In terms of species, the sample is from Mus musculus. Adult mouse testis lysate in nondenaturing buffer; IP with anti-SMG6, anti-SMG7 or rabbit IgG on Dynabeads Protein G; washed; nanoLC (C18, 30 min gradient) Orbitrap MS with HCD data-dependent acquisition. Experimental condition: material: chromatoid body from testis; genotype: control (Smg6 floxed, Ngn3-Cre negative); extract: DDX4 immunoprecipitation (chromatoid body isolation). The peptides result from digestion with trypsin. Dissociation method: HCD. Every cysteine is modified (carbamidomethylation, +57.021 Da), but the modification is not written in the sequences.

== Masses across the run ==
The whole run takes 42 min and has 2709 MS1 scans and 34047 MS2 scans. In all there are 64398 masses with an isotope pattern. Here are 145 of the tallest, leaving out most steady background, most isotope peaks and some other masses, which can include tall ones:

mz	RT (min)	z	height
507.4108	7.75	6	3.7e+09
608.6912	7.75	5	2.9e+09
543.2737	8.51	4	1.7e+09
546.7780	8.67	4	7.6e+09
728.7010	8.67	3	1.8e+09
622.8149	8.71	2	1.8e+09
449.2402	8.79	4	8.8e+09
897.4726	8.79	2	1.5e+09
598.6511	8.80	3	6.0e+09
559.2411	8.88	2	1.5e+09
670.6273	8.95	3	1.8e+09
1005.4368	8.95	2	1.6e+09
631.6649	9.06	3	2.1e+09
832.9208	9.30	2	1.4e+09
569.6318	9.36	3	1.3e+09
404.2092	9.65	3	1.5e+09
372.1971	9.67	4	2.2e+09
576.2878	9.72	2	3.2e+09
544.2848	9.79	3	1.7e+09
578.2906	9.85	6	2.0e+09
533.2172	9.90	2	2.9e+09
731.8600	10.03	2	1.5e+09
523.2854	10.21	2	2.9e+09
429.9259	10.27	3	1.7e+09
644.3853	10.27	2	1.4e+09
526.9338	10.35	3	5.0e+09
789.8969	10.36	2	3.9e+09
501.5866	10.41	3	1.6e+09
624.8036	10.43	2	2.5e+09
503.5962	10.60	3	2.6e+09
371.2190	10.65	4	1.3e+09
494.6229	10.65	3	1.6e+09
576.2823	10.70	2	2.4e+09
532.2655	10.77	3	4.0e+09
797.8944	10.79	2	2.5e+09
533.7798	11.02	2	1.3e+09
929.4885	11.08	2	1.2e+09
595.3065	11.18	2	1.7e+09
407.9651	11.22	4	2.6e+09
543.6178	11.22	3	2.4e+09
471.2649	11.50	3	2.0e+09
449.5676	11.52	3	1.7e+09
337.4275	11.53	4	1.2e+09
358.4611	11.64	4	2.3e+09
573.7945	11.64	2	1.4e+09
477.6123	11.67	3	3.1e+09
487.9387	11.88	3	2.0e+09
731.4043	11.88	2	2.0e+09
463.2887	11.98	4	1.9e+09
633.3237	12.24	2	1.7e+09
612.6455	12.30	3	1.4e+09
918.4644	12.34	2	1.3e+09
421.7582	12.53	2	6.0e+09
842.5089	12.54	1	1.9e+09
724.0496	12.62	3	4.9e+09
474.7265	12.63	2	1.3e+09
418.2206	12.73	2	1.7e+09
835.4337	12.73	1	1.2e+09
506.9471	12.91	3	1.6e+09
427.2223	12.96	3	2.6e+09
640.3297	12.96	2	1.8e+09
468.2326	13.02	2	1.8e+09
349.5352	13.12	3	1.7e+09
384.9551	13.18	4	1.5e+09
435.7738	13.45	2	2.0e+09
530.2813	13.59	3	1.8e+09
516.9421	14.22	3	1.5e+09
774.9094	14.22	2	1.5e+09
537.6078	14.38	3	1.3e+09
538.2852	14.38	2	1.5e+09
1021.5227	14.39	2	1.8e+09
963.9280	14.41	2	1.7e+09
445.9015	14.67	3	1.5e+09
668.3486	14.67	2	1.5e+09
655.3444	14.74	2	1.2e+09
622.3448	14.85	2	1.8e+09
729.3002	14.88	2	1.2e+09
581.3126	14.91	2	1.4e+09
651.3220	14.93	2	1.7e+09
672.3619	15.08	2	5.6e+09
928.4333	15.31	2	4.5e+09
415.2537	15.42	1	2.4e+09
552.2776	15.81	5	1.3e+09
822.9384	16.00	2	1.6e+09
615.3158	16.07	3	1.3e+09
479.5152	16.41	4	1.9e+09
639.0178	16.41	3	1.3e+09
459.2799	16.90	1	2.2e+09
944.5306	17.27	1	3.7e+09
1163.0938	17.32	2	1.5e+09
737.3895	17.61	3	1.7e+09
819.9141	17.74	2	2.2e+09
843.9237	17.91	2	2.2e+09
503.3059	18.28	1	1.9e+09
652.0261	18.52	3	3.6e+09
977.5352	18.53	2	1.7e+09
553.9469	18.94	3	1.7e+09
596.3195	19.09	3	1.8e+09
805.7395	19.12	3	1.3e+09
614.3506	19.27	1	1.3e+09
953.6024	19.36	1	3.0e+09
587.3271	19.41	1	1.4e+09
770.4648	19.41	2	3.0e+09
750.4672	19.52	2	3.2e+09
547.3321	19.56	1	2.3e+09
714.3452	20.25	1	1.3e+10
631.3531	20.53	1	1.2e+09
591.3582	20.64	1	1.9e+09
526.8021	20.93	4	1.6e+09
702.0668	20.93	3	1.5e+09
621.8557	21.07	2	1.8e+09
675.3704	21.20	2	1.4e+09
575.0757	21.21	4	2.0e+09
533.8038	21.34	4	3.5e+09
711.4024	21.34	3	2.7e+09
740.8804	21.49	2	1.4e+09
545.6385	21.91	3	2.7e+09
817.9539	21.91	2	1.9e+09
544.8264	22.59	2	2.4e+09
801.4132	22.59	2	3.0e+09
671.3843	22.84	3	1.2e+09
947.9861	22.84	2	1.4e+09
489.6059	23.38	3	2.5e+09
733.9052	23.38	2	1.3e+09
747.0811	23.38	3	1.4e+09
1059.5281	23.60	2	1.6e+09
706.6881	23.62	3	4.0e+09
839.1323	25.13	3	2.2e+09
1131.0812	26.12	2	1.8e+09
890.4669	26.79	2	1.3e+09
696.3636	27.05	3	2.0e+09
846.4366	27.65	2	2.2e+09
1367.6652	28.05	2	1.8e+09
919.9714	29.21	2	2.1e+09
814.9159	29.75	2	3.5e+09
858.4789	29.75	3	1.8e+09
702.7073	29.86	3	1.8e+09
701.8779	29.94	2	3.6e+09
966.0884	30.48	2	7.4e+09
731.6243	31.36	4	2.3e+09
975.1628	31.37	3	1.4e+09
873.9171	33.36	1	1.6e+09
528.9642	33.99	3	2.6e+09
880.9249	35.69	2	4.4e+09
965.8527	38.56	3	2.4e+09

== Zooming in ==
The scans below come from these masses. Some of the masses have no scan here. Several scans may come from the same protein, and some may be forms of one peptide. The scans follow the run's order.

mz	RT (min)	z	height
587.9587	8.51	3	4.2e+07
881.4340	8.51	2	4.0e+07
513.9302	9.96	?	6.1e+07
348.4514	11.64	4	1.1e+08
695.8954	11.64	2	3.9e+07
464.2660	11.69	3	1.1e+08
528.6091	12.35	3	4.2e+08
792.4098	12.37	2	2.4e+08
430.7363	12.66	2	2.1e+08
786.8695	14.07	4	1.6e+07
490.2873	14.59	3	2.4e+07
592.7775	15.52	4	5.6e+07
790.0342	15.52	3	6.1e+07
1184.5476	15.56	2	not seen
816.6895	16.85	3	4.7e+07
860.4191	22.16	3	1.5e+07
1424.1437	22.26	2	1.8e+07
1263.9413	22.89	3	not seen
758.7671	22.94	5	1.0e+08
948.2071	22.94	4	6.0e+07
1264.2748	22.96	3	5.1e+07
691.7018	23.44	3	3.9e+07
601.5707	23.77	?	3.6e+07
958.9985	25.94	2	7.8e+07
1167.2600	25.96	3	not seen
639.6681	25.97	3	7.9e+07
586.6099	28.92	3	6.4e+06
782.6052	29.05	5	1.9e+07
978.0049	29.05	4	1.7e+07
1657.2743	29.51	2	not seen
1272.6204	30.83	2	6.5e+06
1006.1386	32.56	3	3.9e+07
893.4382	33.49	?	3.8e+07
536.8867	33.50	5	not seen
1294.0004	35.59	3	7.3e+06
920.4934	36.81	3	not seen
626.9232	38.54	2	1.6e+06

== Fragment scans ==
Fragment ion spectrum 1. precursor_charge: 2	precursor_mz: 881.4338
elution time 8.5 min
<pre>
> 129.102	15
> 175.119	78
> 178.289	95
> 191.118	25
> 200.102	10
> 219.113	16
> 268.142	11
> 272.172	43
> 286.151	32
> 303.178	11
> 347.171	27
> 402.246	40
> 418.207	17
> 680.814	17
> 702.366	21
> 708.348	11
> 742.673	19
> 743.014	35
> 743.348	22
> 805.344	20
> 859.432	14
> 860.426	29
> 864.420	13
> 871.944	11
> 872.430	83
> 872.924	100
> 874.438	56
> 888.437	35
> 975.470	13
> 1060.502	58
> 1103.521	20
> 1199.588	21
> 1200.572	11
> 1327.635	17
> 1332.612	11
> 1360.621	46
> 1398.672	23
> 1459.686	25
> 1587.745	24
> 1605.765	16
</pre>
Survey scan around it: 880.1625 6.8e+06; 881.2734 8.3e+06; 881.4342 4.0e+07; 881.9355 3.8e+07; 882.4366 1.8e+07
Putative peptide: AFQAQRGESQQEVQR (99%)
Fragment ions: 175.119 y1 | 191.118 a2 | 200.102 int QA | 219.113 b2 | 286.151 y2-NH3 | 303.178 y2 | 347.171 b3 | 402.246 y3 | 418.207 b4 | 680.814 b12 2+ | 702.366 b6 | 708.348 y12 2+ | 872.430 p-H2O 2+ | 872.924 p-NH3 2+ | 874.438 y7 | 888.437 b8 | 975.470 b9 | 1060.502 y9 | 1103.521 b10 | 1199.588 y10-NH3 | 1327.635 y11-NH3 | 1360.621 b12 | 1398.672 y12-NH3 | 1459.686 b13 | 1587.745 b14

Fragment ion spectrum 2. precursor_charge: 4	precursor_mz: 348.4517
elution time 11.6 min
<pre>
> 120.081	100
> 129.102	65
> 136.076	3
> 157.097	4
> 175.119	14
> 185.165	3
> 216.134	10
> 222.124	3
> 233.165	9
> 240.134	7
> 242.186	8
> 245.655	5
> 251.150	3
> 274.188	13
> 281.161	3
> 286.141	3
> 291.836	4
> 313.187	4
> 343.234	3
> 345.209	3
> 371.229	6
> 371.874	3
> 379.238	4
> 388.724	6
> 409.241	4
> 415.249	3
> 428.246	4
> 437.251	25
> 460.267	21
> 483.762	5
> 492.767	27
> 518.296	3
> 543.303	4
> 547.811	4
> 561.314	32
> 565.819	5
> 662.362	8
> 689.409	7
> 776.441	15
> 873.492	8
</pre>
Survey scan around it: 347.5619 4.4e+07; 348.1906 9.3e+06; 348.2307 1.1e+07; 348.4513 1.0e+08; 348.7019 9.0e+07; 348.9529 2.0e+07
Putative peptide: FLKEPSKTWVR (99%)
Fragment ions: 120.081 imm. F | 175.119 y1 | 216.134 int SK | 222.124 y3-NH3 2+ | 233.165 a2 | 242.186 int LK | 274.188 y2 | 281.161 y4 2+ | 291.836 y7 3+ | 313.187 int PSK | 345.209 y5 2+ | 371.229 int LKE | 388.724 y6 2+ | 428.246 y7-H2O 2+ | 437.251 y7 2+ | 460.267 y3 | 492.767 y8-H2O 2+ | 518.296 b4 | 543.303 y4-H2O | 561.314 y4 | 565.819 y9 2+ | 689.409 y5 | 776.441 y6 | 873.492 y7

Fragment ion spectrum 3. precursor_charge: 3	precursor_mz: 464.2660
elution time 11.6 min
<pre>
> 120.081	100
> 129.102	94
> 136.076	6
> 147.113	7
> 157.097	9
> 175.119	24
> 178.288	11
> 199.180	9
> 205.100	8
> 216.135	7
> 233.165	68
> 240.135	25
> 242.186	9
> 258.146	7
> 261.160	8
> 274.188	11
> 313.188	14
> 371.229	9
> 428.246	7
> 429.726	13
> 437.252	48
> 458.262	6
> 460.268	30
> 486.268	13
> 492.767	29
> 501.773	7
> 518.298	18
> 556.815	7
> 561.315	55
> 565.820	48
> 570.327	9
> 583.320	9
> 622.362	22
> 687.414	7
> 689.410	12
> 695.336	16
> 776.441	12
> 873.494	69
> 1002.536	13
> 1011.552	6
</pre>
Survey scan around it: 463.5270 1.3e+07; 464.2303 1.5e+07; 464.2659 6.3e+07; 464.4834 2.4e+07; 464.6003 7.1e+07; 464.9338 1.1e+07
The same neutral mass as scan 2, in a different charge state and at about the same time. Shared peaks include scan 2's y2, y3, y4, y5, y6, y7, y7 2+ and y9 2+.
Putative peptide: FLKEPSKTWVR (99%)
Fragment ions: 120.081 imm. F | 175.119 y1 | 216.135 int SK | 233.165 a2 | 240.135 int KE-H2O | 242.186 int LK | 258.146 int KE | 261.160 b2 | 274.188 y2 | 313.188 int PSK | 371.229 int LKE | 428.246 y7-H2O 2+ | 437.252 y7 2+ | 458.262 p-H2O 3+ | 460.268 y3 | 492.767 y8-H2O 2+ | 501.773 y8 2+ | 518.298 b4 | 556.815 y9-H2O 2+ | 561.315 y4 | 565.820 y9 2+ | 622.362 y10 2+ | 689.410 y5 | 776.441 y6 | 873.494 y7 | 1002.536 y8

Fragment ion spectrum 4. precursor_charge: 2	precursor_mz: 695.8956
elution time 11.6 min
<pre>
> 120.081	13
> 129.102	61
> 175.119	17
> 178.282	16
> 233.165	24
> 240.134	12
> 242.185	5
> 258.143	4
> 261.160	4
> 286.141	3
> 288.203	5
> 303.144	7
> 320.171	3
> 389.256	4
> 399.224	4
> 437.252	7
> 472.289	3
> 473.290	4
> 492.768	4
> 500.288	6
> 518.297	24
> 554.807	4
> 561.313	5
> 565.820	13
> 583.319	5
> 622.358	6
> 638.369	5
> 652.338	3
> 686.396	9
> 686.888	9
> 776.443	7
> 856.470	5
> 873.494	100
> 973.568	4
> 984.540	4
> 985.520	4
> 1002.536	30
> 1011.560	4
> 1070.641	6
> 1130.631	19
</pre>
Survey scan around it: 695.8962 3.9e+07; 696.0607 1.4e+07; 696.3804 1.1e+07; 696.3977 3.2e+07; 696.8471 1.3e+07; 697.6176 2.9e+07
The same neutral mass as scan 3, at another charge and at about the same time. Recurring here: scan 3's y1, y4, y6, y7, y7 2+, y8, y9 2+ and y10 2+.
Putative peptide: FLKEPSKTWVR (99%)
Fragment ions: 120.081 imm. F | 175.119 y1 | 233.165 a2 | 240.134 int KE-H2O | 242.185 int LK | 258.143 int KE | 261.160 b2 | 389.256 b3 | 437.252 y7 2+ | 492.768 y8-H2O 2+ | 500.288 b4-H2O | 518.297 b4 | 561.313 y4 | 565.820 y9 2+ | 622.358 y10 2+ | 686.888 p-H2O 2+ | 776.443 y6 | 856.470 y7-NH3 | 873.494 y7 | 1002.536 y8 | 1130.631 y9

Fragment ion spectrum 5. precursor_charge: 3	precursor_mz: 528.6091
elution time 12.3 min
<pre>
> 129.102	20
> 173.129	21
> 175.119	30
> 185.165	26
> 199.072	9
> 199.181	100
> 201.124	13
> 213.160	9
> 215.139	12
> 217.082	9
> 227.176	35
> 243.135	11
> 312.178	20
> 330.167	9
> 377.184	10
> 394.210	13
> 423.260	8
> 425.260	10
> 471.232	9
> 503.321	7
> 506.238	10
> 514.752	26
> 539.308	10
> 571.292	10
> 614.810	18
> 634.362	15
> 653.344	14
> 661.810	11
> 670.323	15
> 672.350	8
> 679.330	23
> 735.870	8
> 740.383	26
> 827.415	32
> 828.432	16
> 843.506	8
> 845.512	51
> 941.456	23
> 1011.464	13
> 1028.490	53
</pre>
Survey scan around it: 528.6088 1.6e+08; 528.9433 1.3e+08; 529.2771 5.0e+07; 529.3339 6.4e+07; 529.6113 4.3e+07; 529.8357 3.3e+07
Putative peptide: LLESISNSSNNIHR (99%)
Fragment ions: 173.129 int SI-CO | 175.119 y1 | 199.072 int ES-H2O | 199.181 a2 | 201.124 int SI | 215.139 int LE-CO | 217.082 int ES | 227.176 b2 | 243.135 int LE | 312.178 y2 | 330.167 int LES | 425.260 y3 | 471.232 y8 2+ | 506.238 y9-NH3 2+ | 514.752 y9 2+ | 539.308 y4 | 571.292 y10 2+ | 614.810 y11 2+ | 653.344 y5 | 670.323 y12-H2O 2+ | 679.330 y12 2+ | 735.870 y13 2+ | 740.383 y6 | 827.415 y7 | 941.456 y8 | 1011.464 y9-NH3 | 1028.490 y9

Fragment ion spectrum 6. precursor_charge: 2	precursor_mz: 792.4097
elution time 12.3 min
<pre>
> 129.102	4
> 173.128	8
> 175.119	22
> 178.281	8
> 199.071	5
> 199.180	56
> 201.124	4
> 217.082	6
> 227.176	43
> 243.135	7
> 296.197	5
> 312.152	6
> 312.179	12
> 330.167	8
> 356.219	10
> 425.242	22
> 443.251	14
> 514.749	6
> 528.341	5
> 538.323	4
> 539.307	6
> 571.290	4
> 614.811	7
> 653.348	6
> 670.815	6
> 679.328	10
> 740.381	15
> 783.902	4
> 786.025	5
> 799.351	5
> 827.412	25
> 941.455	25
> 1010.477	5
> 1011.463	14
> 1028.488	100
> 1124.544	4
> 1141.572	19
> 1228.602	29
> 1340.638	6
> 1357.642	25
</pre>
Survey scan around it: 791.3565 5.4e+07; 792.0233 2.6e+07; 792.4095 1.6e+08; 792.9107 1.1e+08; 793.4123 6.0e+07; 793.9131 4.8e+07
The same neutral mass as scan 5, at another charge and at about the same time. The peaks in common include that scan's y6, y7, y8, y9, y9 2+, y10 2+, y11 2+ and y12 2+.
Putative peptide: LLESISNSSNNIHR (99%)
Fragment ions: 173.128 int SI-CO | 175.119 y1 | 199.071 int ES-H2O | 199.180 a2 | 201.124 int SI | 217.082 int ES | 227.176 b2 | 243.135 int LE | 312.179 y2 | 330.167 int LES | 356.219 b3 | 425.242 b4-H2O | 443.251 b4 | 514.749 y9 2+ | 538.323 b5-H2O | 539.307 y4 | 571.290 y10 2+ | 614.811 y11 2+ | 653.348 y5 | 670.815 y12-NH3 2+ | 679.328 y12 2+ | 740.381 y6 | 783.902 p-NH3 2+ | 827.412 y7 | 941.455 y8 | 1010.477 y9-H2O | 1011.463 y9-NH3 | 1028.488 y9 | 1124.544 y10-NH3 | 1141.572 y10 | 1228.602 y11 | 1357.642 y12

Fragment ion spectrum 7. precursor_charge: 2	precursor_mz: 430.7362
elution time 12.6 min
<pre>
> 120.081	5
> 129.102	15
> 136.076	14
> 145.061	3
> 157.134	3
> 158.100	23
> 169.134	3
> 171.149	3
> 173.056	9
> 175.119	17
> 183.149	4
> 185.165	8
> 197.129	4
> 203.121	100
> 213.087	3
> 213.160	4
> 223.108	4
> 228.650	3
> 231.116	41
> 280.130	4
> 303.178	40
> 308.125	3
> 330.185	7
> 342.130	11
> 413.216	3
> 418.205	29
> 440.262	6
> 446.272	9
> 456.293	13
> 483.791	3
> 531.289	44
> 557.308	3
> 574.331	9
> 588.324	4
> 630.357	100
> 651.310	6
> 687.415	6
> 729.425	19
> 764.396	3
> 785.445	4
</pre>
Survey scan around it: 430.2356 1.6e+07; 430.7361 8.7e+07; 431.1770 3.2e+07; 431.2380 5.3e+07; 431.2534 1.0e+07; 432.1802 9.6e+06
Putative peptide: MVVLDAGR (99%)
Fragment ions: 175.119 y1 | 185.165 int VL-CO | 203.121 a2 | 213.160 int VL | 231.116 b2 | 303.178 y3 | 330.185 b3 | 418.205 y4 | 531.289 y5 | 630.357 y6 | 729.425 y7

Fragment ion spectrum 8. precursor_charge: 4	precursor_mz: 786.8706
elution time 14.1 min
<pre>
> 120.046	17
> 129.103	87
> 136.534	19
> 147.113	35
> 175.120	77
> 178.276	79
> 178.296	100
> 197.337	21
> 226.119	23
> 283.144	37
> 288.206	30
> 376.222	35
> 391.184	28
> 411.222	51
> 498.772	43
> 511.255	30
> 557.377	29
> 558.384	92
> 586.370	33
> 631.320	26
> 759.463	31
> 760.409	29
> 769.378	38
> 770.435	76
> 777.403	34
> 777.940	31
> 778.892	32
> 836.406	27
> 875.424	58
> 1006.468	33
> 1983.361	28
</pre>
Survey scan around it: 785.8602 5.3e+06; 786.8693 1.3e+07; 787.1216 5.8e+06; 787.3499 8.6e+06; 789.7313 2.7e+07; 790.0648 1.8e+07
Putative peptide: unknown

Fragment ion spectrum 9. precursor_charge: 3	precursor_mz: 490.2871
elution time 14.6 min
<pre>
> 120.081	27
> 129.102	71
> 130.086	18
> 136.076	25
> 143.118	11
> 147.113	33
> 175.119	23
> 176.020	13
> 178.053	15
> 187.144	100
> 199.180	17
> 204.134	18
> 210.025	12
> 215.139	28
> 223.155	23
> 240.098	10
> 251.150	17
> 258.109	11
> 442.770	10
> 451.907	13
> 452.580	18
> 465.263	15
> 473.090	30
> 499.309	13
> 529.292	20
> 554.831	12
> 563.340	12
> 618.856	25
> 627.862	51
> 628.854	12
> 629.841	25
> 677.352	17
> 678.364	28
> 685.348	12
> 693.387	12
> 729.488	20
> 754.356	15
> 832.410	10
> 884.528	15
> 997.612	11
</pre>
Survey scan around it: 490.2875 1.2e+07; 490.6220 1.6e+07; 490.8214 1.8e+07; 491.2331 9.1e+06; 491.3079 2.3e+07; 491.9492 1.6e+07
Putative peptide: TLEQLSQRPVLGK (99%)
Fragment ions: 129.102 y1-H2O | 130.086 y1-NH3 | 147.113 y1 | 187.144 a2 | 204.134 y2 | 215.139 b2 | 442.770 y8 2+ | 499.309 y9 2+ | 554.831 y10-NH3 2+ | 563.340 y10 2+ | 618.856 y11-H2O 2+ | 627.862 y11 2+ | 884.528 y8 | 997.612 y9

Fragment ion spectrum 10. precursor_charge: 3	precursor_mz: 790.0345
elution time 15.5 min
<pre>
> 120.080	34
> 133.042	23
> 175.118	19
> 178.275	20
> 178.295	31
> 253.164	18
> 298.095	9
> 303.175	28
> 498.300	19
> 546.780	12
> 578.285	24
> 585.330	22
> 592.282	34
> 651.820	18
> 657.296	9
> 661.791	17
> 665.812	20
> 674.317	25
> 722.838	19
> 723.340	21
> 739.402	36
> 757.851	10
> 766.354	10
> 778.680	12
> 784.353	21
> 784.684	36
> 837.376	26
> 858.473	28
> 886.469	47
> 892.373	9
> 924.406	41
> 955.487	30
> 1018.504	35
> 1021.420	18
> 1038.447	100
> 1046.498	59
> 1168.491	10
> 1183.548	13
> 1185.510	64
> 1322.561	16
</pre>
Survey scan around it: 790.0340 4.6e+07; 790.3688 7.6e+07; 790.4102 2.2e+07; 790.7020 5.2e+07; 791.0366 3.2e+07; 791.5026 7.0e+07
Putative peptide: LRVESPGFCHFNSYNQEQR (99%)
Fragment ions: 120.080 imm. F | 133.042 imm. C(cam) | 175.118 y1 | 253.164 b2-NH3 | 298.095 int CH | 303.175 y2 | 498.300 b4 | 585.330 b5 | 592.282 b10 2+ | 657.296 y5-NH3 | 661.791 y10 2+ | 665.812 b11 2+ | 674.317 y5 | 722.838 b12 2+ | 723.340 b12 2+ isotope | 739.402 b7 | 766.354 b13 2+ | 784.353 p-NH3 3+ | 784.684 p-NH3 3+ isotope | 837.376 y6 | 858.473 a8 | 886.469 b8 | 892.373 y14 2+ | 924.406 y7 | 1018.504 a9 | 1021.420 y8-NH3 | 1038.447 y8 | 1046.498 b9 | 1168.491 y9-NH3 | 1183.548 b10 | 1185.510 y9 | 1322.561 y10

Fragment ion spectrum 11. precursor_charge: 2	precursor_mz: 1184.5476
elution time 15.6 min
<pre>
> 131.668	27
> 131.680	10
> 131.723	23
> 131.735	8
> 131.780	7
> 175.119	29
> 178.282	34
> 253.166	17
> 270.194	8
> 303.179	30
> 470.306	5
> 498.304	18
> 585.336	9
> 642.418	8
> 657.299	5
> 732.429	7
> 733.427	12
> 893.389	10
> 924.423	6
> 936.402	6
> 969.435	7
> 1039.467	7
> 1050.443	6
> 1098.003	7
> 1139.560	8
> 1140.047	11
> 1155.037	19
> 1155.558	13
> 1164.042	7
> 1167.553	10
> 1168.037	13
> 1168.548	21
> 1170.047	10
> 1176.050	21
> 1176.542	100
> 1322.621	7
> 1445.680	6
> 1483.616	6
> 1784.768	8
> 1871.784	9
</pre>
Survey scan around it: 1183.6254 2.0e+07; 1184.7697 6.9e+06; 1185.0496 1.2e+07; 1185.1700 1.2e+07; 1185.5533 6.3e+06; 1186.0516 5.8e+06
The same neutral mass as scan 10, in a different charge state and at about the same time. Shared peaks include that scan's b4, b5, y1, y2 and y7.
Putative peptide: LRVESPGFCHFNSYNQEQR (90%)
Fragment ions: 175.119 y1 | 253.166 b2-NH3 | 270.194 b2 | 303.179 y2 | 498.304 b4 | 585.336 b5 | 657.299 y5-NH3 | 924.423 y7 | 1176.050 p-NH3 2+

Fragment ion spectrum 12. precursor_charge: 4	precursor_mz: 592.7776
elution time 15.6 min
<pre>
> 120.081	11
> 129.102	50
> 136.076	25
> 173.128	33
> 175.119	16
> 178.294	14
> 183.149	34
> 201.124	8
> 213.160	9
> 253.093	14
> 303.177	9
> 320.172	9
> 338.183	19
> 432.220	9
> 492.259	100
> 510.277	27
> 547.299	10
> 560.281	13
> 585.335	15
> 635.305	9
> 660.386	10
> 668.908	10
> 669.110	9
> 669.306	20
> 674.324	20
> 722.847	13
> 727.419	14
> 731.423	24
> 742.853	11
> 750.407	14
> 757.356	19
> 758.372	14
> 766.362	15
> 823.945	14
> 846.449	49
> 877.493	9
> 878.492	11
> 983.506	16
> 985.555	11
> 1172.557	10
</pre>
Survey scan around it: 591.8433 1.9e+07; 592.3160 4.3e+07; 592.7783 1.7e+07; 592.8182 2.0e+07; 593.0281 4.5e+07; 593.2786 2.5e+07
Same neutral mass as scan 10, in a different charge state and at about the same time. Recurring here: that scan's b5, b12 2+, b13 2+, y1, y2 and y5.
Putative peptide: LRVESPGFCHFNSYNQEQR (90%)
Fragment ions: 120.081 imm. F | 136.076 imm. Y | 175.119 y1 | 303.177 y2 | 432.220 y3 | 560.281 y4 | 585.335 b5 | 674.324 y5 | 722.847 b12 2+ | 757.356 b13-H2O 2+ | 766.362 b13 2+

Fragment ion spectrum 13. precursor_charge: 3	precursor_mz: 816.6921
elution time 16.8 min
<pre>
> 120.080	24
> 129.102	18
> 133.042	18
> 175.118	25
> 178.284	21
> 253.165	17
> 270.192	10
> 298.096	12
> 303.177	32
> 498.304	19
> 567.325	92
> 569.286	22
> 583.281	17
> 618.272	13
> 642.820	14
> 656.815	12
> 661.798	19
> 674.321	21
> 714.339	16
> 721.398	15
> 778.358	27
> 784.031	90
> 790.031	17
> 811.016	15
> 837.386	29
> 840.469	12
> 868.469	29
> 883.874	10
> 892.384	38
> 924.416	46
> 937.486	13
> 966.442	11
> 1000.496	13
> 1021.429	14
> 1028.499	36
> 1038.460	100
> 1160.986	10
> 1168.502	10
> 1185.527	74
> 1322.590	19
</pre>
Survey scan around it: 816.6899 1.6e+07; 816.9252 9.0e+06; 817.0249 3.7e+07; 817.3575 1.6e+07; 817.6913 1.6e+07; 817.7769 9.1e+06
Against scan 10, the neutral mass is about 79.97 Da heavier. Shared peaks include that scan's y2, y5, y6, y7, y8, y9, y10 2+ and y14 2+. Moved by the same mass: scan 10's b8 to 966.442.
Putative peptide: LRVES[+79.9663]PGFCHFNSYNQEQR (99%)
Fragment ions: 120.080 imm. F | 133.042 imm. C(cam) | 175.118 y1 | 253.165 b2-NH3 | 270.192 b2 | 298.096 int CH | 303.177 y2 | 498.304 b4 | 567.325 b5-H3PO4 | 583.281 b10-H3PO4 2+ | 656.815 b11-H3PO4 2+ | 661.798 y10 2+ | 674.321 y5 | 721.398 b7-H3PO4 | 784.031 p-H3PO4 3+ | 811.016 p-NH3 3+ | 837.386 y6 | 868.469 b8-H3PO4 | 883.874 y14-NH3 2+ | 892.384 y14 2+ | 924.416 y7 | 966.442 b8 | 1021.429 y8-NH3 | 1028.499 b9-H3PO4 | 1038.460 y8 | 1168.502 y9-NH3 | 1185.527 y9 | 1322.590 y10

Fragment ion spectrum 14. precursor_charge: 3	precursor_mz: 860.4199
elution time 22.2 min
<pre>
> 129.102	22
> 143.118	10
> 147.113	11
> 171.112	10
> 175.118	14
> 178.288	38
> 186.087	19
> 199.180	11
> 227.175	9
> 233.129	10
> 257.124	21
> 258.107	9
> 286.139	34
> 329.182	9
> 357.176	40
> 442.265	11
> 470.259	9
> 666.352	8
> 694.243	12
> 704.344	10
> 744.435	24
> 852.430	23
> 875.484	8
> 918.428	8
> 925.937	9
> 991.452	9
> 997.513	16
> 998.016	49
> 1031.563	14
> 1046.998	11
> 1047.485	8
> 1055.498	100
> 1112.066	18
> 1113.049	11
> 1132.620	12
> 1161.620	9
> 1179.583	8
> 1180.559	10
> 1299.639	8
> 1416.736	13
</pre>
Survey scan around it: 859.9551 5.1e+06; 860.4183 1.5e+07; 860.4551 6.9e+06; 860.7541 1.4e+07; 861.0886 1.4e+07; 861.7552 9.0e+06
Putative peptide: VADAIPYCSADWALLREDEKEK (90%)
Fragment ions: 129.102 y1-H2O | 143.118 a2 | 147.113 y1 | 171.112 b2 | 258.107 int ADA | 286.139 b3 | 329.182 a4 | 357.176 b4 | 442.265 a5 | 470.259 b5 | 1055.498 y17 2+ | 1416.736 y11

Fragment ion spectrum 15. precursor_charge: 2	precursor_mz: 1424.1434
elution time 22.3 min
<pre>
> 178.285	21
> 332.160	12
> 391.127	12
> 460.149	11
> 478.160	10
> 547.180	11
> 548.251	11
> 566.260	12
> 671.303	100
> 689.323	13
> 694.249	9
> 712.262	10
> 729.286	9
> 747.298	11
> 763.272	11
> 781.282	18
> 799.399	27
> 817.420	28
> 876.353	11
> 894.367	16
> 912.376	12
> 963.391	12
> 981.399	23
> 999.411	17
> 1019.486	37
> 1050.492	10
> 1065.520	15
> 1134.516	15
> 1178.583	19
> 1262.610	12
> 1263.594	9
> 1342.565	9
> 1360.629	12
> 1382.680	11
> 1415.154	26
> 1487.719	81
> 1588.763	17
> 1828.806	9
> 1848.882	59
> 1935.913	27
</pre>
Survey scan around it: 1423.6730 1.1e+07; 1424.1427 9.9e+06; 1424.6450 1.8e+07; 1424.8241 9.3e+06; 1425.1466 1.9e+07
Putative peptide: FSSCETSLSPYTPQKDGYKPFSSFS (90%)
Fragment ions: 332.160 int PFS | 391.127 int CET | 478.160 int SCET | 566.260 int PFSSF | 671.303 y6 | 689.323 int PQKDGY | 694.249 b6-H2O | 712.262 b6 | 781.282 b7-H2O | 799.399 y7 | 894.367 b8-H2O | 912.376 b8 | 981.399 b9-H2O | 999.411 b9 | 1019.486 y9 | 1134.516 y10 | 1262.610 y11 | 1342.565 b12-H2O | 1487.719 y13 | 1588.763 y14 | 1828.806 b16 | 1848.882 y16 | 1935.913 y17

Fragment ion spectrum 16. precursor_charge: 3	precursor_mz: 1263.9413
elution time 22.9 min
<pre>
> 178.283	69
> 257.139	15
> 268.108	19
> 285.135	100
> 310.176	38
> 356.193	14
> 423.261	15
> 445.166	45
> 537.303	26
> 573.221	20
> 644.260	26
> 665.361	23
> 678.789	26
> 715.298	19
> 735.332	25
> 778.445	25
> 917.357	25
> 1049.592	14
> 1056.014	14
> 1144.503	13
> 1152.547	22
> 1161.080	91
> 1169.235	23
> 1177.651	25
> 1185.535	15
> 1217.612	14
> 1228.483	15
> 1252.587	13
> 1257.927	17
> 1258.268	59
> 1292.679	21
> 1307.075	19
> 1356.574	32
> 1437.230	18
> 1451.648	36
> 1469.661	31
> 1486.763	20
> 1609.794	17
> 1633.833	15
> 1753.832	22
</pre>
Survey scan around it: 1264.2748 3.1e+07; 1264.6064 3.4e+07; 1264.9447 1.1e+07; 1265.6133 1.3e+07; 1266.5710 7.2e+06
Putative peptide: FHCQAASDSSHKIPISNFEFGHDQATVLQNLYK (99%)
Fragment ions: 257.139 a2 | 285.135 b2 | 310.176 y2 | 356.193 int LQN | 423.261 y3 | 445.166 b3 | 537.303 y4 | 573.221 b4 | 644.260 b5 | 665.361 y5 | 678.789 b12 2+ | 715.298 b6 | 735.332 b13 2+ | 778.445 y6 | 917.357 b8 | 1049.592 y9 | 1056.014 y18 2+ | 1161.080 y20 2+ | 1169.235 y31 3+ | 1177.651 y10 | 1217.612 y21 2+ | 1228.483 b11 | 1257.927 p-H2O 3+ | 1258.268 p-NH3 3+ | 1292.679 y11 | 1307.075 b23 2+ | 1356.574 b12 | 1437.230 y25 2+ | 1451.648 b13-H2O | 1469.661 b13 | 1486.763 y13 | 1633.833 y14

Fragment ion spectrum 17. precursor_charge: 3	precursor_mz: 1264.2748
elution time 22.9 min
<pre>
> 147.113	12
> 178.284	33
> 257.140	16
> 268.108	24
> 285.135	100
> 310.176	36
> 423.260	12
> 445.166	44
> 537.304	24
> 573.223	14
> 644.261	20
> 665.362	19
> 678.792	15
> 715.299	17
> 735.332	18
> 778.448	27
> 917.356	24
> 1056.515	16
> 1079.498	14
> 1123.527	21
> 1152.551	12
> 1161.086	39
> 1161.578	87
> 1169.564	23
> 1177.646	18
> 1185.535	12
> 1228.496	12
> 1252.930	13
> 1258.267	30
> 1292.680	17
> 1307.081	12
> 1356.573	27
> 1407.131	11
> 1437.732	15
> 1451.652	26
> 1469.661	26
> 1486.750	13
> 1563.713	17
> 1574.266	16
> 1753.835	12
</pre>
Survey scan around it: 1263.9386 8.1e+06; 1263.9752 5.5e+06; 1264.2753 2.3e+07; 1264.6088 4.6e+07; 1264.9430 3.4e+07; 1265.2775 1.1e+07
Relative to scan 16, the neutral mass is about 1.00 Da heavier. Recurring here: that scan's y2, y3, y4, y5, y6, y10, y11 and y13. Moved by the same mass, divided by the ion's charge: that scan's y18 2+ to 1056.515, y20 2+ to 1161.578, y25 2+ to 1437.732, y31 3+ to 1169.564.
Putative peptide: FHCQAASDSSHKIPISN[+0.9840]FEFGHDQATVLQNLYK (85%)
Fragment ions: 147.113 y1 | 257.140 a2 | 285.135 b2 | 310.176 y2 | 423.260 y3 | 445.166 b3 | 537.304 y4 | 573.223 b4 | 644.261 b5 | 665.362 y5 | 678.792 b12 2+ | 715.299 b6 | 735.332 b13 2+ | 778.448 y6 | 917.356 b8 | 1056.515 y18 2+ | 1079.498 b19 2+ | 1161.578 y20 2+ | 1169.564 y31 3+ | 1177.646 y10 | 1228.496 b11 | 1258.267 p-H2O 3+ | 1292.680 y11 | 1356.573 b12 | 1407.131 b25 2+ | 1437.732 y25 2+ | 1451.652 b13-H2O | 1469.661 b13 | 1486.750 y13 | 1563.713 b28 2+ | 1574.266 y28 2+ | 1753.835 y31 2+

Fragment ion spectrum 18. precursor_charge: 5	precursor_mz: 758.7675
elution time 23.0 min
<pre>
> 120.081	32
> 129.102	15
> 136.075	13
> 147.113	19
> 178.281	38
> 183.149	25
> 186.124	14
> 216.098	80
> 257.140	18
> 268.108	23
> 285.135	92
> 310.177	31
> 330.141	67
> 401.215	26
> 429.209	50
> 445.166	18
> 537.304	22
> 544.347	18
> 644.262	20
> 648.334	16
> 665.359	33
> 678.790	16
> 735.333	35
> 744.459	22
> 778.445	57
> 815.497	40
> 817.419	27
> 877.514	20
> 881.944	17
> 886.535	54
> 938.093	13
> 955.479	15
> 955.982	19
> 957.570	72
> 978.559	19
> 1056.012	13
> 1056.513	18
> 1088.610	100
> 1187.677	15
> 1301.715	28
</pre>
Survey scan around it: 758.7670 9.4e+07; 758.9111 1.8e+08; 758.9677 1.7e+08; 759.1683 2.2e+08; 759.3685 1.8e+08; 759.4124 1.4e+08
Same neutral mass as scan 16, in a different charge state and at about the same time. The peaks in common include scan 16's b5, b12 2+, b13 2+, y2, y4, y5, y6 and y18 2+.
Putative peptide: FHCQAASDSSHKIPISNFEFGHDQATVLQNLYK (99%)
Fragment ions: 120.081 imm. F | 129.102 y1-H2O | 136.075 imm. Y | 147.113 y1 | 257.140 a2 | 285.135 b2 | 310.177 y2 | 445.166 b3 | 537.304 y4 | 644.262 b5 | 648.334 y5-NH3 | 665.359 y5 | 678.790 b12 2+ | 735.333 b13 2+ | 778.445 y6 | 817.419 y14 2+ | 877.514 y7 | 881.944 y15 2+ | 938.093 b25 3+ | 955.479 y16 2+ | 955.982 y16 2+ isotope | 978.559 y8 | 1056.012 y18 2+ | 1056.513 y18 2+ isotope
Probable co-eluting peptide: SQNVMAAASIANIVK (2+), giving 216.098 b2 | 330.141 b3 | 429.209 b4 | 544.347 y5 | 744.459 y7 | 815.497 y8 | 886.535 y9 | 957.570 y10 | 1088.610 y11 | 1187.677 y12 | 1301.715 y13

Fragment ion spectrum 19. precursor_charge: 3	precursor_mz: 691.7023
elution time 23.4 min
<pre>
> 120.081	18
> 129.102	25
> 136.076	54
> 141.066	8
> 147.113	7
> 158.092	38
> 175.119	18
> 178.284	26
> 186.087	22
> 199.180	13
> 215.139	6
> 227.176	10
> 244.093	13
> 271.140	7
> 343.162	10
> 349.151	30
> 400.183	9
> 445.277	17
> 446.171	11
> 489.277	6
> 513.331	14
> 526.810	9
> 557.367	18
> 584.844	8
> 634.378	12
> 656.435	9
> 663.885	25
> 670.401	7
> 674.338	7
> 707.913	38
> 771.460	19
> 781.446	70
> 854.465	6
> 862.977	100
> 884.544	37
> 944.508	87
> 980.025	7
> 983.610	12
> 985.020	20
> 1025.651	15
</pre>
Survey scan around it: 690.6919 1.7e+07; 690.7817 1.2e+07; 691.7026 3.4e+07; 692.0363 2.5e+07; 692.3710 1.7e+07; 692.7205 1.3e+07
Putative peptide: NAYYFFVQEKIPELRR (99%)
Fragment ions: 120.081 imm. F | 136.076 imm. Y | 158.092 a2 | 175.119 y1 | 186.087 b2 | 349.151 b3 | 584.844 y9 2+ | 634.378 y10 2+ | 670.401 y5 | 707.913 y11 2+ | 781.446 y12 2+ | 854.465 y13-NH3 2+ | 862.977 y13 2+ | 944.508 y14 2+ | 980.025 y15 2+

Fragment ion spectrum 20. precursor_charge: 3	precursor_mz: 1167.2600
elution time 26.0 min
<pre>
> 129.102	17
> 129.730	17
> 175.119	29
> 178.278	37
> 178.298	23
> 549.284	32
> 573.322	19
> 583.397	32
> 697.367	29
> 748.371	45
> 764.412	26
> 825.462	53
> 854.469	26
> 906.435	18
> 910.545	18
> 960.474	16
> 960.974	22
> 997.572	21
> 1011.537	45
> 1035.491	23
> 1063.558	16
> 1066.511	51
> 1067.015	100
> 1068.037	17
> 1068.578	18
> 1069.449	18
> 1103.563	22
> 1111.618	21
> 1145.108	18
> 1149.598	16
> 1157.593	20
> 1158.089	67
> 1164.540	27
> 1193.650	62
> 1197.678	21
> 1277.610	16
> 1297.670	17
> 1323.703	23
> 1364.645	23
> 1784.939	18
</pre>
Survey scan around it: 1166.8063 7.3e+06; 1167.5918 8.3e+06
Putative peptide: SREPQVKPQLDLSIDSLDLSLEEGTPCSVASK with an M+1 precursor (85%)
Fragment ions: 129.102 y1-H2O | 573.322 b10-H2O 2+ | 697.367 b6 | 748.371 y7 | 825.462 b7 | 906.435 y9 | 1011.537 b18 2+ | 1035.491 y10 | 1164.540 y11 | 1277.610 y12 | 1364.645 y13

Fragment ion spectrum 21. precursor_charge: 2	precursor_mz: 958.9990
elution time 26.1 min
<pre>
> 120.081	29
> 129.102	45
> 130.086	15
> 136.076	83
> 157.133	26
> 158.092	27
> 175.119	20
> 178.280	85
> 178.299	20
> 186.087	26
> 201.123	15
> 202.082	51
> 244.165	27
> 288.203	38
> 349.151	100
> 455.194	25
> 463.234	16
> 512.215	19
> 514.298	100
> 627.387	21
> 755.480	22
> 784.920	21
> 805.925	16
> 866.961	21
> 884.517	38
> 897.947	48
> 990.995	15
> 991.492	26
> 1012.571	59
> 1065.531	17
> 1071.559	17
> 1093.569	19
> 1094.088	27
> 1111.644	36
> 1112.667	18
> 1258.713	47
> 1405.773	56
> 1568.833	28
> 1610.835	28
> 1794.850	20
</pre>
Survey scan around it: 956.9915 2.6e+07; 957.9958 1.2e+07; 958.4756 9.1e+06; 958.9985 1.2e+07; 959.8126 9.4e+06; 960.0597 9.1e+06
Compared with scan 19, this peptide measures about 156.10 Da lighter. The peaks in common include that scan's b2, b3 and y1. Moved by the same mass, divided by the ion's charge: scan 19's y5 to 514.298 (y4 here), y13 2+ to 784.920 (y12 2+ here).
Putative peptide: NAYYFFVQEKIPELR (99%)
Fragment ions: 120.081 imm. F | 136.076 imm. Y | 158.092 a2 | 175.119 y1 | 186.087 b2 | 288.203 y2 | 349.151 b3 | 512.215 b4 | 514.298 y4 | 627.387 y5 | 755.480 y6 | 784.920 y12 2+ | 884.517 y7 | 1012.571 y8 | 1111.644 y9 | 1258.713 y10 | 1405.773 y11 | 1568.833 y12

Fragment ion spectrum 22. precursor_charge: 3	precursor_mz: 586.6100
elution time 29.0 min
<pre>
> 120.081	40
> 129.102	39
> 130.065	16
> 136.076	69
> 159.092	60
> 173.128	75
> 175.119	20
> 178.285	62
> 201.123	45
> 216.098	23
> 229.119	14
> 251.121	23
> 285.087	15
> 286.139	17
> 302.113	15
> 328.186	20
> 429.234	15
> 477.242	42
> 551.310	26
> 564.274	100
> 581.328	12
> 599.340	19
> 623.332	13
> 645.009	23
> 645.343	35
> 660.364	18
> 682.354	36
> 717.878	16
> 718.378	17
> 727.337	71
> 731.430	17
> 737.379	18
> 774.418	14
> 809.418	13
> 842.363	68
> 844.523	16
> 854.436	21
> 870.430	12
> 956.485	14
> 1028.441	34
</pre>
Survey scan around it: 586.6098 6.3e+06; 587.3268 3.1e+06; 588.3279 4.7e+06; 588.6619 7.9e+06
Putative peptide: SLLDVAMWDYSSNTR (99%)
Fragment ions: 136.076 imm. Y | 159.092 imm. W | 173.128 a2 | 175.119 y1 | 201.123 b2 | 216.098 int NT | 229.119 int LD | 286.139 int DVA | 302.113 int WD | 328.186 int LDV | 429.234 b4 | 477.242 y4 | 564.274 y5 | 581.328 b6-H2O | 599.340 b6 | 727.337 y6 | 842.363 y7 | 1028.441 y8

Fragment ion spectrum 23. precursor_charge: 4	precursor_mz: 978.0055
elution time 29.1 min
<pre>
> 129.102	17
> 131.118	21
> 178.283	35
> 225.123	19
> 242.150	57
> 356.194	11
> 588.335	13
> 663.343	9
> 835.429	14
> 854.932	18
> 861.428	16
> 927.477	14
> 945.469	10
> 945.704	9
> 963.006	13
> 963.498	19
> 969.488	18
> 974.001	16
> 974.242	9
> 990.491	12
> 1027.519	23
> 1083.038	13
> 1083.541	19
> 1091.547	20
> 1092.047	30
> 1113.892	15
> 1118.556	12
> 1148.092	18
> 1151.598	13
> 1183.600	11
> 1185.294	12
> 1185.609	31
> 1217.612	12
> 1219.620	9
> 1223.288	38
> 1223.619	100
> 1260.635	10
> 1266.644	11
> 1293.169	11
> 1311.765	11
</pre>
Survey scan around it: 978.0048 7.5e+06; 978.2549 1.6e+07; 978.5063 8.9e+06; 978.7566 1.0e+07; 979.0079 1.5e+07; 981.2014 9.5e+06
Putative peptide: LQNTLNEQRVEFAALQEALAHALTEKEGTDQELAK (90%)
Fragment ions: 129.102 y1-H2O | 225.123 b2-NH3 | 242.150 b2 | 356.194 b3 | 588.335 y5 | 663.343 b11 2+ | 835.429 y15 2+ | 861.428 y8 | 927.477 y17 2+ | 963.006 y18 2+ | 990.491 y9 | 1027.519 y19 2+ | 1083.038 y20-NH3 2+ | 1083.541 y20-NH3 2+ isotope | 1091.547 y20 2+ | 1092.047 y20 2+ isotope | 1113.892 y30 3+ | 1118.556 y10 | 1148.092 y21 2+ | 1151.598 y31 3+ | 1183.600 y22 2+ | 1185.294 y32 3+ | 1223.288 y33 3+ | 1223.619 y33 3+ isotope

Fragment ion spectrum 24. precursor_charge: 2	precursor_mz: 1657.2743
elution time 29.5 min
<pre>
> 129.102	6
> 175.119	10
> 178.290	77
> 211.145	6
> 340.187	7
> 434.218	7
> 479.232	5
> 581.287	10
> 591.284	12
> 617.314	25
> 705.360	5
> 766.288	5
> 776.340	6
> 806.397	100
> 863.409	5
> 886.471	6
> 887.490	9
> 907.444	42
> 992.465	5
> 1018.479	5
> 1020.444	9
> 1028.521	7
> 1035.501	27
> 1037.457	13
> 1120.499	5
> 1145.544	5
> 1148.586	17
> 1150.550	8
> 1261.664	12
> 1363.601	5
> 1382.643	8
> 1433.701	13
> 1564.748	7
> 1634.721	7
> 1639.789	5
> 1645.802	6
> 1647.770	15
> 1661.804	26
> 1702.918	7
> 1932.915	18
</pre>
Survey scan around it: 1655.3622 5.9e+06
Putative peptide: IASSSSENNFLSGSPSSPMGDILQTPQFQMR (99%)
Fragment ions: 175.119 y1 | 434.218 y3 | 581.287 y4 | 776.340 b8 | 806.397 y6 | 907.444 y7 | 1018.479 y8-NH3 | 1020.444 b10-NH3 | 1035.501 y8 | 1037.457 b10 | 1148.586 y9 | 1150.550 b11 | 1261.664 y10 | 1363.601 b14-H2O | 1382.643 y25-NH3 2+ | 1433.701 y12 | 1564.748 y13 | 1634.721 b17-H2O | 1661.804 y14 | 1932.915 y17

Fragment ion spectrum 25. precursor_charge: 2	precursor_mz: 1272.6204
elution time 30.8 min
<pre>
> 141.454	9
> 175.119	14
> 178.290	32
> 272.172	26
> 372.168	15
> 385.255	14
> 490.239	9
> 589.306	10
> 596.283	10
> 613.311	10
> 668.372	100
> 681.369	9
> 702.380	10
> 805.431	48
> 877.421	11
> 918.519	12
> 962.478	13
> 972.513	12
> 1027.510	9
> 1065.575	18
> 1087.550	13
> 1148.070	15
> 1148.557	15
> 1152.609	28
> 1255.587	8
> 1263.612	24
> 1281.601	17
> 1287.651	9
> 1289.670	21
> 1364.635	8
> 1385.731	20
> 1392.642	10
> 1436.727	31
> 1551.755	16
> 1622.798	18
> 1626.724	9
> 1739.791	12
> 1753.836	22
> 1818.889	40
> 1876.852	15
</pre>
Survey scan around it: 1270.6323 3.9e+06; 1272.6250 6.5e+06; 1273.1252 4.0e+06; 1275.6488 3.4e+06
Putative peptide: YSLQEGIMADFHSFIHPGEIPR (99%)
Fragment ions: 175.119 y1 | 272.172 y2 | 372.168 int FHS | 385.255 y3 | 668.372 y6 | 805.431 y7 | 877.421 y15 2+ | 918.519 y8 | 962.478 y17 2+ | 1065.575 y9 | 1152.609 y10 | 1255.587 b11 | 1263.612 p-H2O 2+ | 1289.670 y11 | 1364.635 a12 | 1392.642 b12 | 1436.727 y12 | 1551.755 y13 | 1622.798 y14 | 1626.724 b14 | 1739.791 b15 | 1753.836 y15 | 1876.852 b16

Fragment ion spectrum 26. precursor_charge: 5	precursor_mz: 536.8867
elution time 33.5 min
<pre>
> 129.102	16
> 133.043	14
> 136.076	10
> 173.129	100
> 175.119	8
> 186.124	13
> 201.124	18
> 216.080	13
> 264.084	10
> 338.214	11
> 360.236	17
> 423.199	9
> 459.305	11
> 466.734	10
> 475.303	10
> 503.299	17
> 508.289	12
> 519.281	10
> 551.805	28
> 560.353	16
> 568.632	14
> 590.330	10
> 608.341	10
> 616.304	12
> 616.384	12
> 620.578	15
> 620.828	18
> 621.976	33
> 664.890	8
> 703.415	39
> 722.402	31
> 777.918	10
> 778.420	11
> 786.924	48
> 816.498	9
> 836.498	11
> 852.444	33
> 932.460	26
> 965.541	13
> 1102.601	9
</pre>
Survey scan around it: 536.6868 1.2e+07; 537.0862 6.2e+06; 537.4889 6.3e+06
Putative peptide: none found
Several fragments fit a peptide of similar m/z: SLGKFGIICMEDLIHEIYTVGKR (5+), giving 175.119 y1 | 201.124 b2 | 360.236 y3 | 459.305 y4 | 560.353 y5 | 590.330 b6 | 703.415 b7 | 816.498 b8 | 836.498 y7 | 965.541 y8 | 1102.601 y9

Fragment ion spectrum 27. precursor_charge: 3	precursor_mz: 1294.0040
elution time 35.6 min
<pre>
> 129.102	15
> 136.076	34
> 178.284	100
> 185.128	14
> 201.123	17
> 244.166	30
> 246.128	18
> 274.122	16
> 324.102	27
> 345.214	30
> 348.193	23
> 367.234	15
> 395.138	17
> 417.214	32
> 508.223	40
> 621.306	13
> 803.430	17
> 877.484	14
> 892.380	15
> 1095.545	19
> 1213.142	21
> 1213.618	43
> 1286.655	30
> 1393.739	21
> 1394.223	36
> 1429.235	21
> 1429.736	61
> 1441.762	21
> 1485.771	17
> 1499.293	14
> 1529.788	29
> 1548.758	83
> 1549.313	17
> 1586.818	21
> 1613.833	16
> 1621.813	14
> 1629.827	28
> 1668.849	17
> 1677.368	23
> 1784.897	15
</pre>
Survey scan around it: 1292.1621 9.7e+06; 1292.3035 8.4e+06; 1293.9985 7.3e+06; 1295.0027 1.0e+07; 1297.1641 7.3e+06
Putative peptide: IAYCISNSLATLFGIQLTGAHVPLQDYEASNSVTPK with an M+1 precursor (75%); or IAYCISNSLATLFGIQ[+0.9840]LTGAHVPLQDYEASNSVTPK (10%); or IAYCISN[+0.9840]SLATLFGIQLTGAHVPLQDYEASNSVTPK (5%)
Fragment ions, taking the likeliest candidate: 129.102 y1-H2O | 136.076 imm. Y | 185.128 b2 | 201.123 int IS | 244.166 y2 | 246.128 int CI-CO | 274.122 int CI | 324.102 int YC | 345.214 y3 | 348.193 b3 | 395.138 int AYC | 508.223 b4 | 621.306 b5 | 803.430 y8 | 892.380 b8-NH3 | 1095.545 y10 | 1213.142 y23 2+ | 1286.655 y24 2+ | 1393.739 y26 2+ | 1429.235 y27 2+ | 1429.736 y27 2+ isotope | 1485.771 y28 2+ | 1529.788 b28-H2O 2+ | 1548.758 y14 | 1629.827 y31 2+ | 1677.368 y32-H2O 2+ | 1784.897 y16

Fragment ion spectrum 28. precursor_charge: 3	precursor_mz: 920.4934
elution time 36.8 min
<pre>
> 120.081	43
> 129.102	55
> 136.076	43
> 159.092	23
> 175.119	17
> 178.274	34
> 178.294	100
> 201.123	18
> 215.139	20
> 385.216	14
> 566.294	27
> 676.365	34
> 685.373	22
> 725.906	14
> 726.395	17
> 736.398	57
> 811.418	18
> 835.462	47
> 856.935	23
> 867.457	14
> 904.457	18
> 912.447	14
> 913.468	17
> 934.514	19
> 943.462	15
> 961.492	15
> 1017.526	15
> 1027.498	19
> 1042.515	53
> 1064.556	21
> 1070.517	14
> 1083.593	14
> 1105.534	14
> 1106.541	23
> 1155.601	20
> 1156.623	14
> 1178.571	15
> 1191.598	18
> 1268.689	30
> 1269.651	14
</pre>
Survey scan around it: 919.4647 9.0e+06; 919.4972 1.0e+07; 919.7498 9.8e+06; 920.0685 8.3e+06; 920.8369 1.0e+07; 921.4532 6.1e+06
Putative peptide: ASEIRQDLELLTVEDLVVGIYQQK (90%)
Fragment ions: 129.102 y1-H2O | 136.076 imm. Y | 385.216 y3-H2O | 566.294 y4 | 676.365 b12-H2O 2+ | 685.373 b6 | 725.906 b13-H2O 2+ | 726.395 b13-NH3 2+ | 736.398 y6 | 835.462 y7 | 856.935 b15 2+ | 913.468 b8 | 1042.515 b9 | 1155.601 b10 | 1268.689 b11

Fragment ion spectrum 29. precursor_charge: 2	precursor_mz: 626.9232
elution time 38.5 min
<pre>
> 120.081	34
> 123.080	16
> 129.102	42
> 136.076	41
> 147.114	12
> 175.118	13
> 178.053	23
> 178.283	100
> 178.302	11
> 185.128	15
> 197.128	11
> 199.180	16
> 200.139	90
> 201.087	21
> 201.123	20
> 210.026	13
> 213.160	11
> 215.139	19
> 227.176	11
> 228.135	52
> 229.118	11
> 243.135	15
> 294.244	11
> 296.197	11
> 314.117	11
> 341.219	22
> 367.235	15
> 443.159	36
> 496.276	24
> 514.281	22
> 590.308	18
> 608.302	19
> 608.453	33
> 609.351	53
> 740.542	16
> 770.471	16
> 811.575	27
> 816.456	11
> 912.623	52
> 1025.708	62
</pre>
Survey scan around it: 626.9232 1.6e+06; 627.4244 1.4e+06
Putative peptide: NILTAILLLLR (99%)
Fragment ions: 175.118 y1 | 200.139 a2 | 228.135 b2 | 341.219 b3 | 496.276 b5-NH3 | 740.542 y6 | 811.575 y7 | 912.623 y8 | 1025.708 y9

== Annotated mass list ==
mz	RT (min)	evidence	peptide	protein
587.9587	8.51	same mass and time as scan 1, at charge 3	AFQAQRGESQQEVQR	Numa1
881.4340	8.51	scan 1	AFQAQRGESQQEVQR	Numa1
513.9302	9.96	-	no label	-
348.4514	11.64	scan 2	FLKEPSKTWVR	Mael
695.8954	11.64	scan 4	FLKEPSKTWVR	Mael
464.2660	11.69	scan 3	FLKEPSKTWVR	Mael
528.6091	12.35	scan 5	LLESISNSSNNIHR	Mael
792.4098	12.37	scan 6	LLESISNSSNNIHR	Mael
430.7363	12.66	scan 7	MVVLDAGR	Mael
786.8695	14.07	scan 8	no label	-
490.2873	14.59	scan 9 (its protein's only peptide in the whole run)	TLEQLSQRPVLGK	Donson (rests on one peptide)
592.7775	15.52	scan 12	LRVESPGFCHFNSYNQEQR	Mael
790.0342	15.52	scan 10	LRVESPGFCHFNSYNQEQR	Mael
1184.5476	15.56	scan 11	LRVESPGFCHFNSYNQEQR	Mael
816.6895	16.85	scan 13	LRVES[+79.9663]PGFCHFNSYNQEQR	Mael
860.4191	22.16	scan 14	VADAIPYCSADWALLREDEKEK	Mael
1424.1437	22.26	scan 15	FSSCETSLSPYTPQKDGYKPFSSFS	Mael
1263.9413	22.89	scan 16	FHCQAASDSSHKIPISNFEFGHDQATVLQNLYK	Mael
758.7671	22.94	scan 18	FHCQAASDSSHKIPISNFEFGHDQATVLQNLYK	Mael
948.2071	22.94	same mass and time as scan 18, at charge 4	FHCQAASDSSHKIPISNFEFGHDQATVLQNLYK	Mael
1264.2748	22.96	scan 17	FHCQAASDSSHKIPISN[+0.9840]FEFGHDQATVLQNLYK	Mael
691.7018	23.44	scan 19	NAYYFFVQEKIPELRR	Mael
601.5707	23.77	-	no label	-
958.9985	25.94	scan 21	NAYYFFVQEKIPELR	Mael
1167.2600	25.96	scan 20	SREPQVKPQLDLSIDSLDLSLEEGTPCSVASK with an M+1 precursor	Numa1
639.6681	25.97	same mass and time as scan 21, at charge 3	NAYYFFVQEKIPELR	Mael
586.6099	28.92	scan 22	SLLDVAMWDYSSNTR	Mael
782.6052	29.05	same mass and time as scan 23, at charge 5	LQNTLNEQRVEFAALQEALAHALTEKEGTDQELAK	Numa1
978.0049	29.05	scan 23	LQNTLNEQRVEFAALQEALAHALTEKEGTDQELAK	Numa1
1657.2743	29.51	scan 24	IASSSSENNFLSGSPSSPMGDILQTPQFQMR	Numa1
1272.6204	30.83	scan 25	YSLQEGIMADFHSFIHPGEIPR	Mael
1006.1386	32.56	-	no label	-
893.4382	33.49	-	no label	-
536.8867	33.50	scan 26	no label	-
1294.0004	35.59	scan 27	IAYCISNSLATLFGIQLTGAHVPLQDYEASNSVTPK with an M+1 precursor (uncertain)	Mael
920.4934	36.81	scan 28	ASEIRQDLELLTVEDLVVGIYQQK	Mael
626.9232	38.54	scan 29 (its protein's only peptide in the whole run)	NILTAILLLLR	Cfap410 (rests on one peptide)

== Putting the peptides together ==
- Scans 1, 20, 23 and 24: 4 peptides of Nuclear mitotic apparatus protein 1 (Numa1, E9Q7G0). These scans cover residues 185-215, 1021-1055, 1556-1570 and 1691-1722 of its 2094 residues.
- Scans 2, 3, 4, 5, 6, 7, 10, 11, 12, 13, 14, 15, 16, 17, 18, 19, 21, 22, 25, 27 and 28: 13 peptides of Protein maelstrom homolog (Mael, Q8BVN9). These scans cover residues 9-24, 32-53, 144-165, 169-201, 233-282, 302-345, 349-367 and 396-434 of its 434 residues.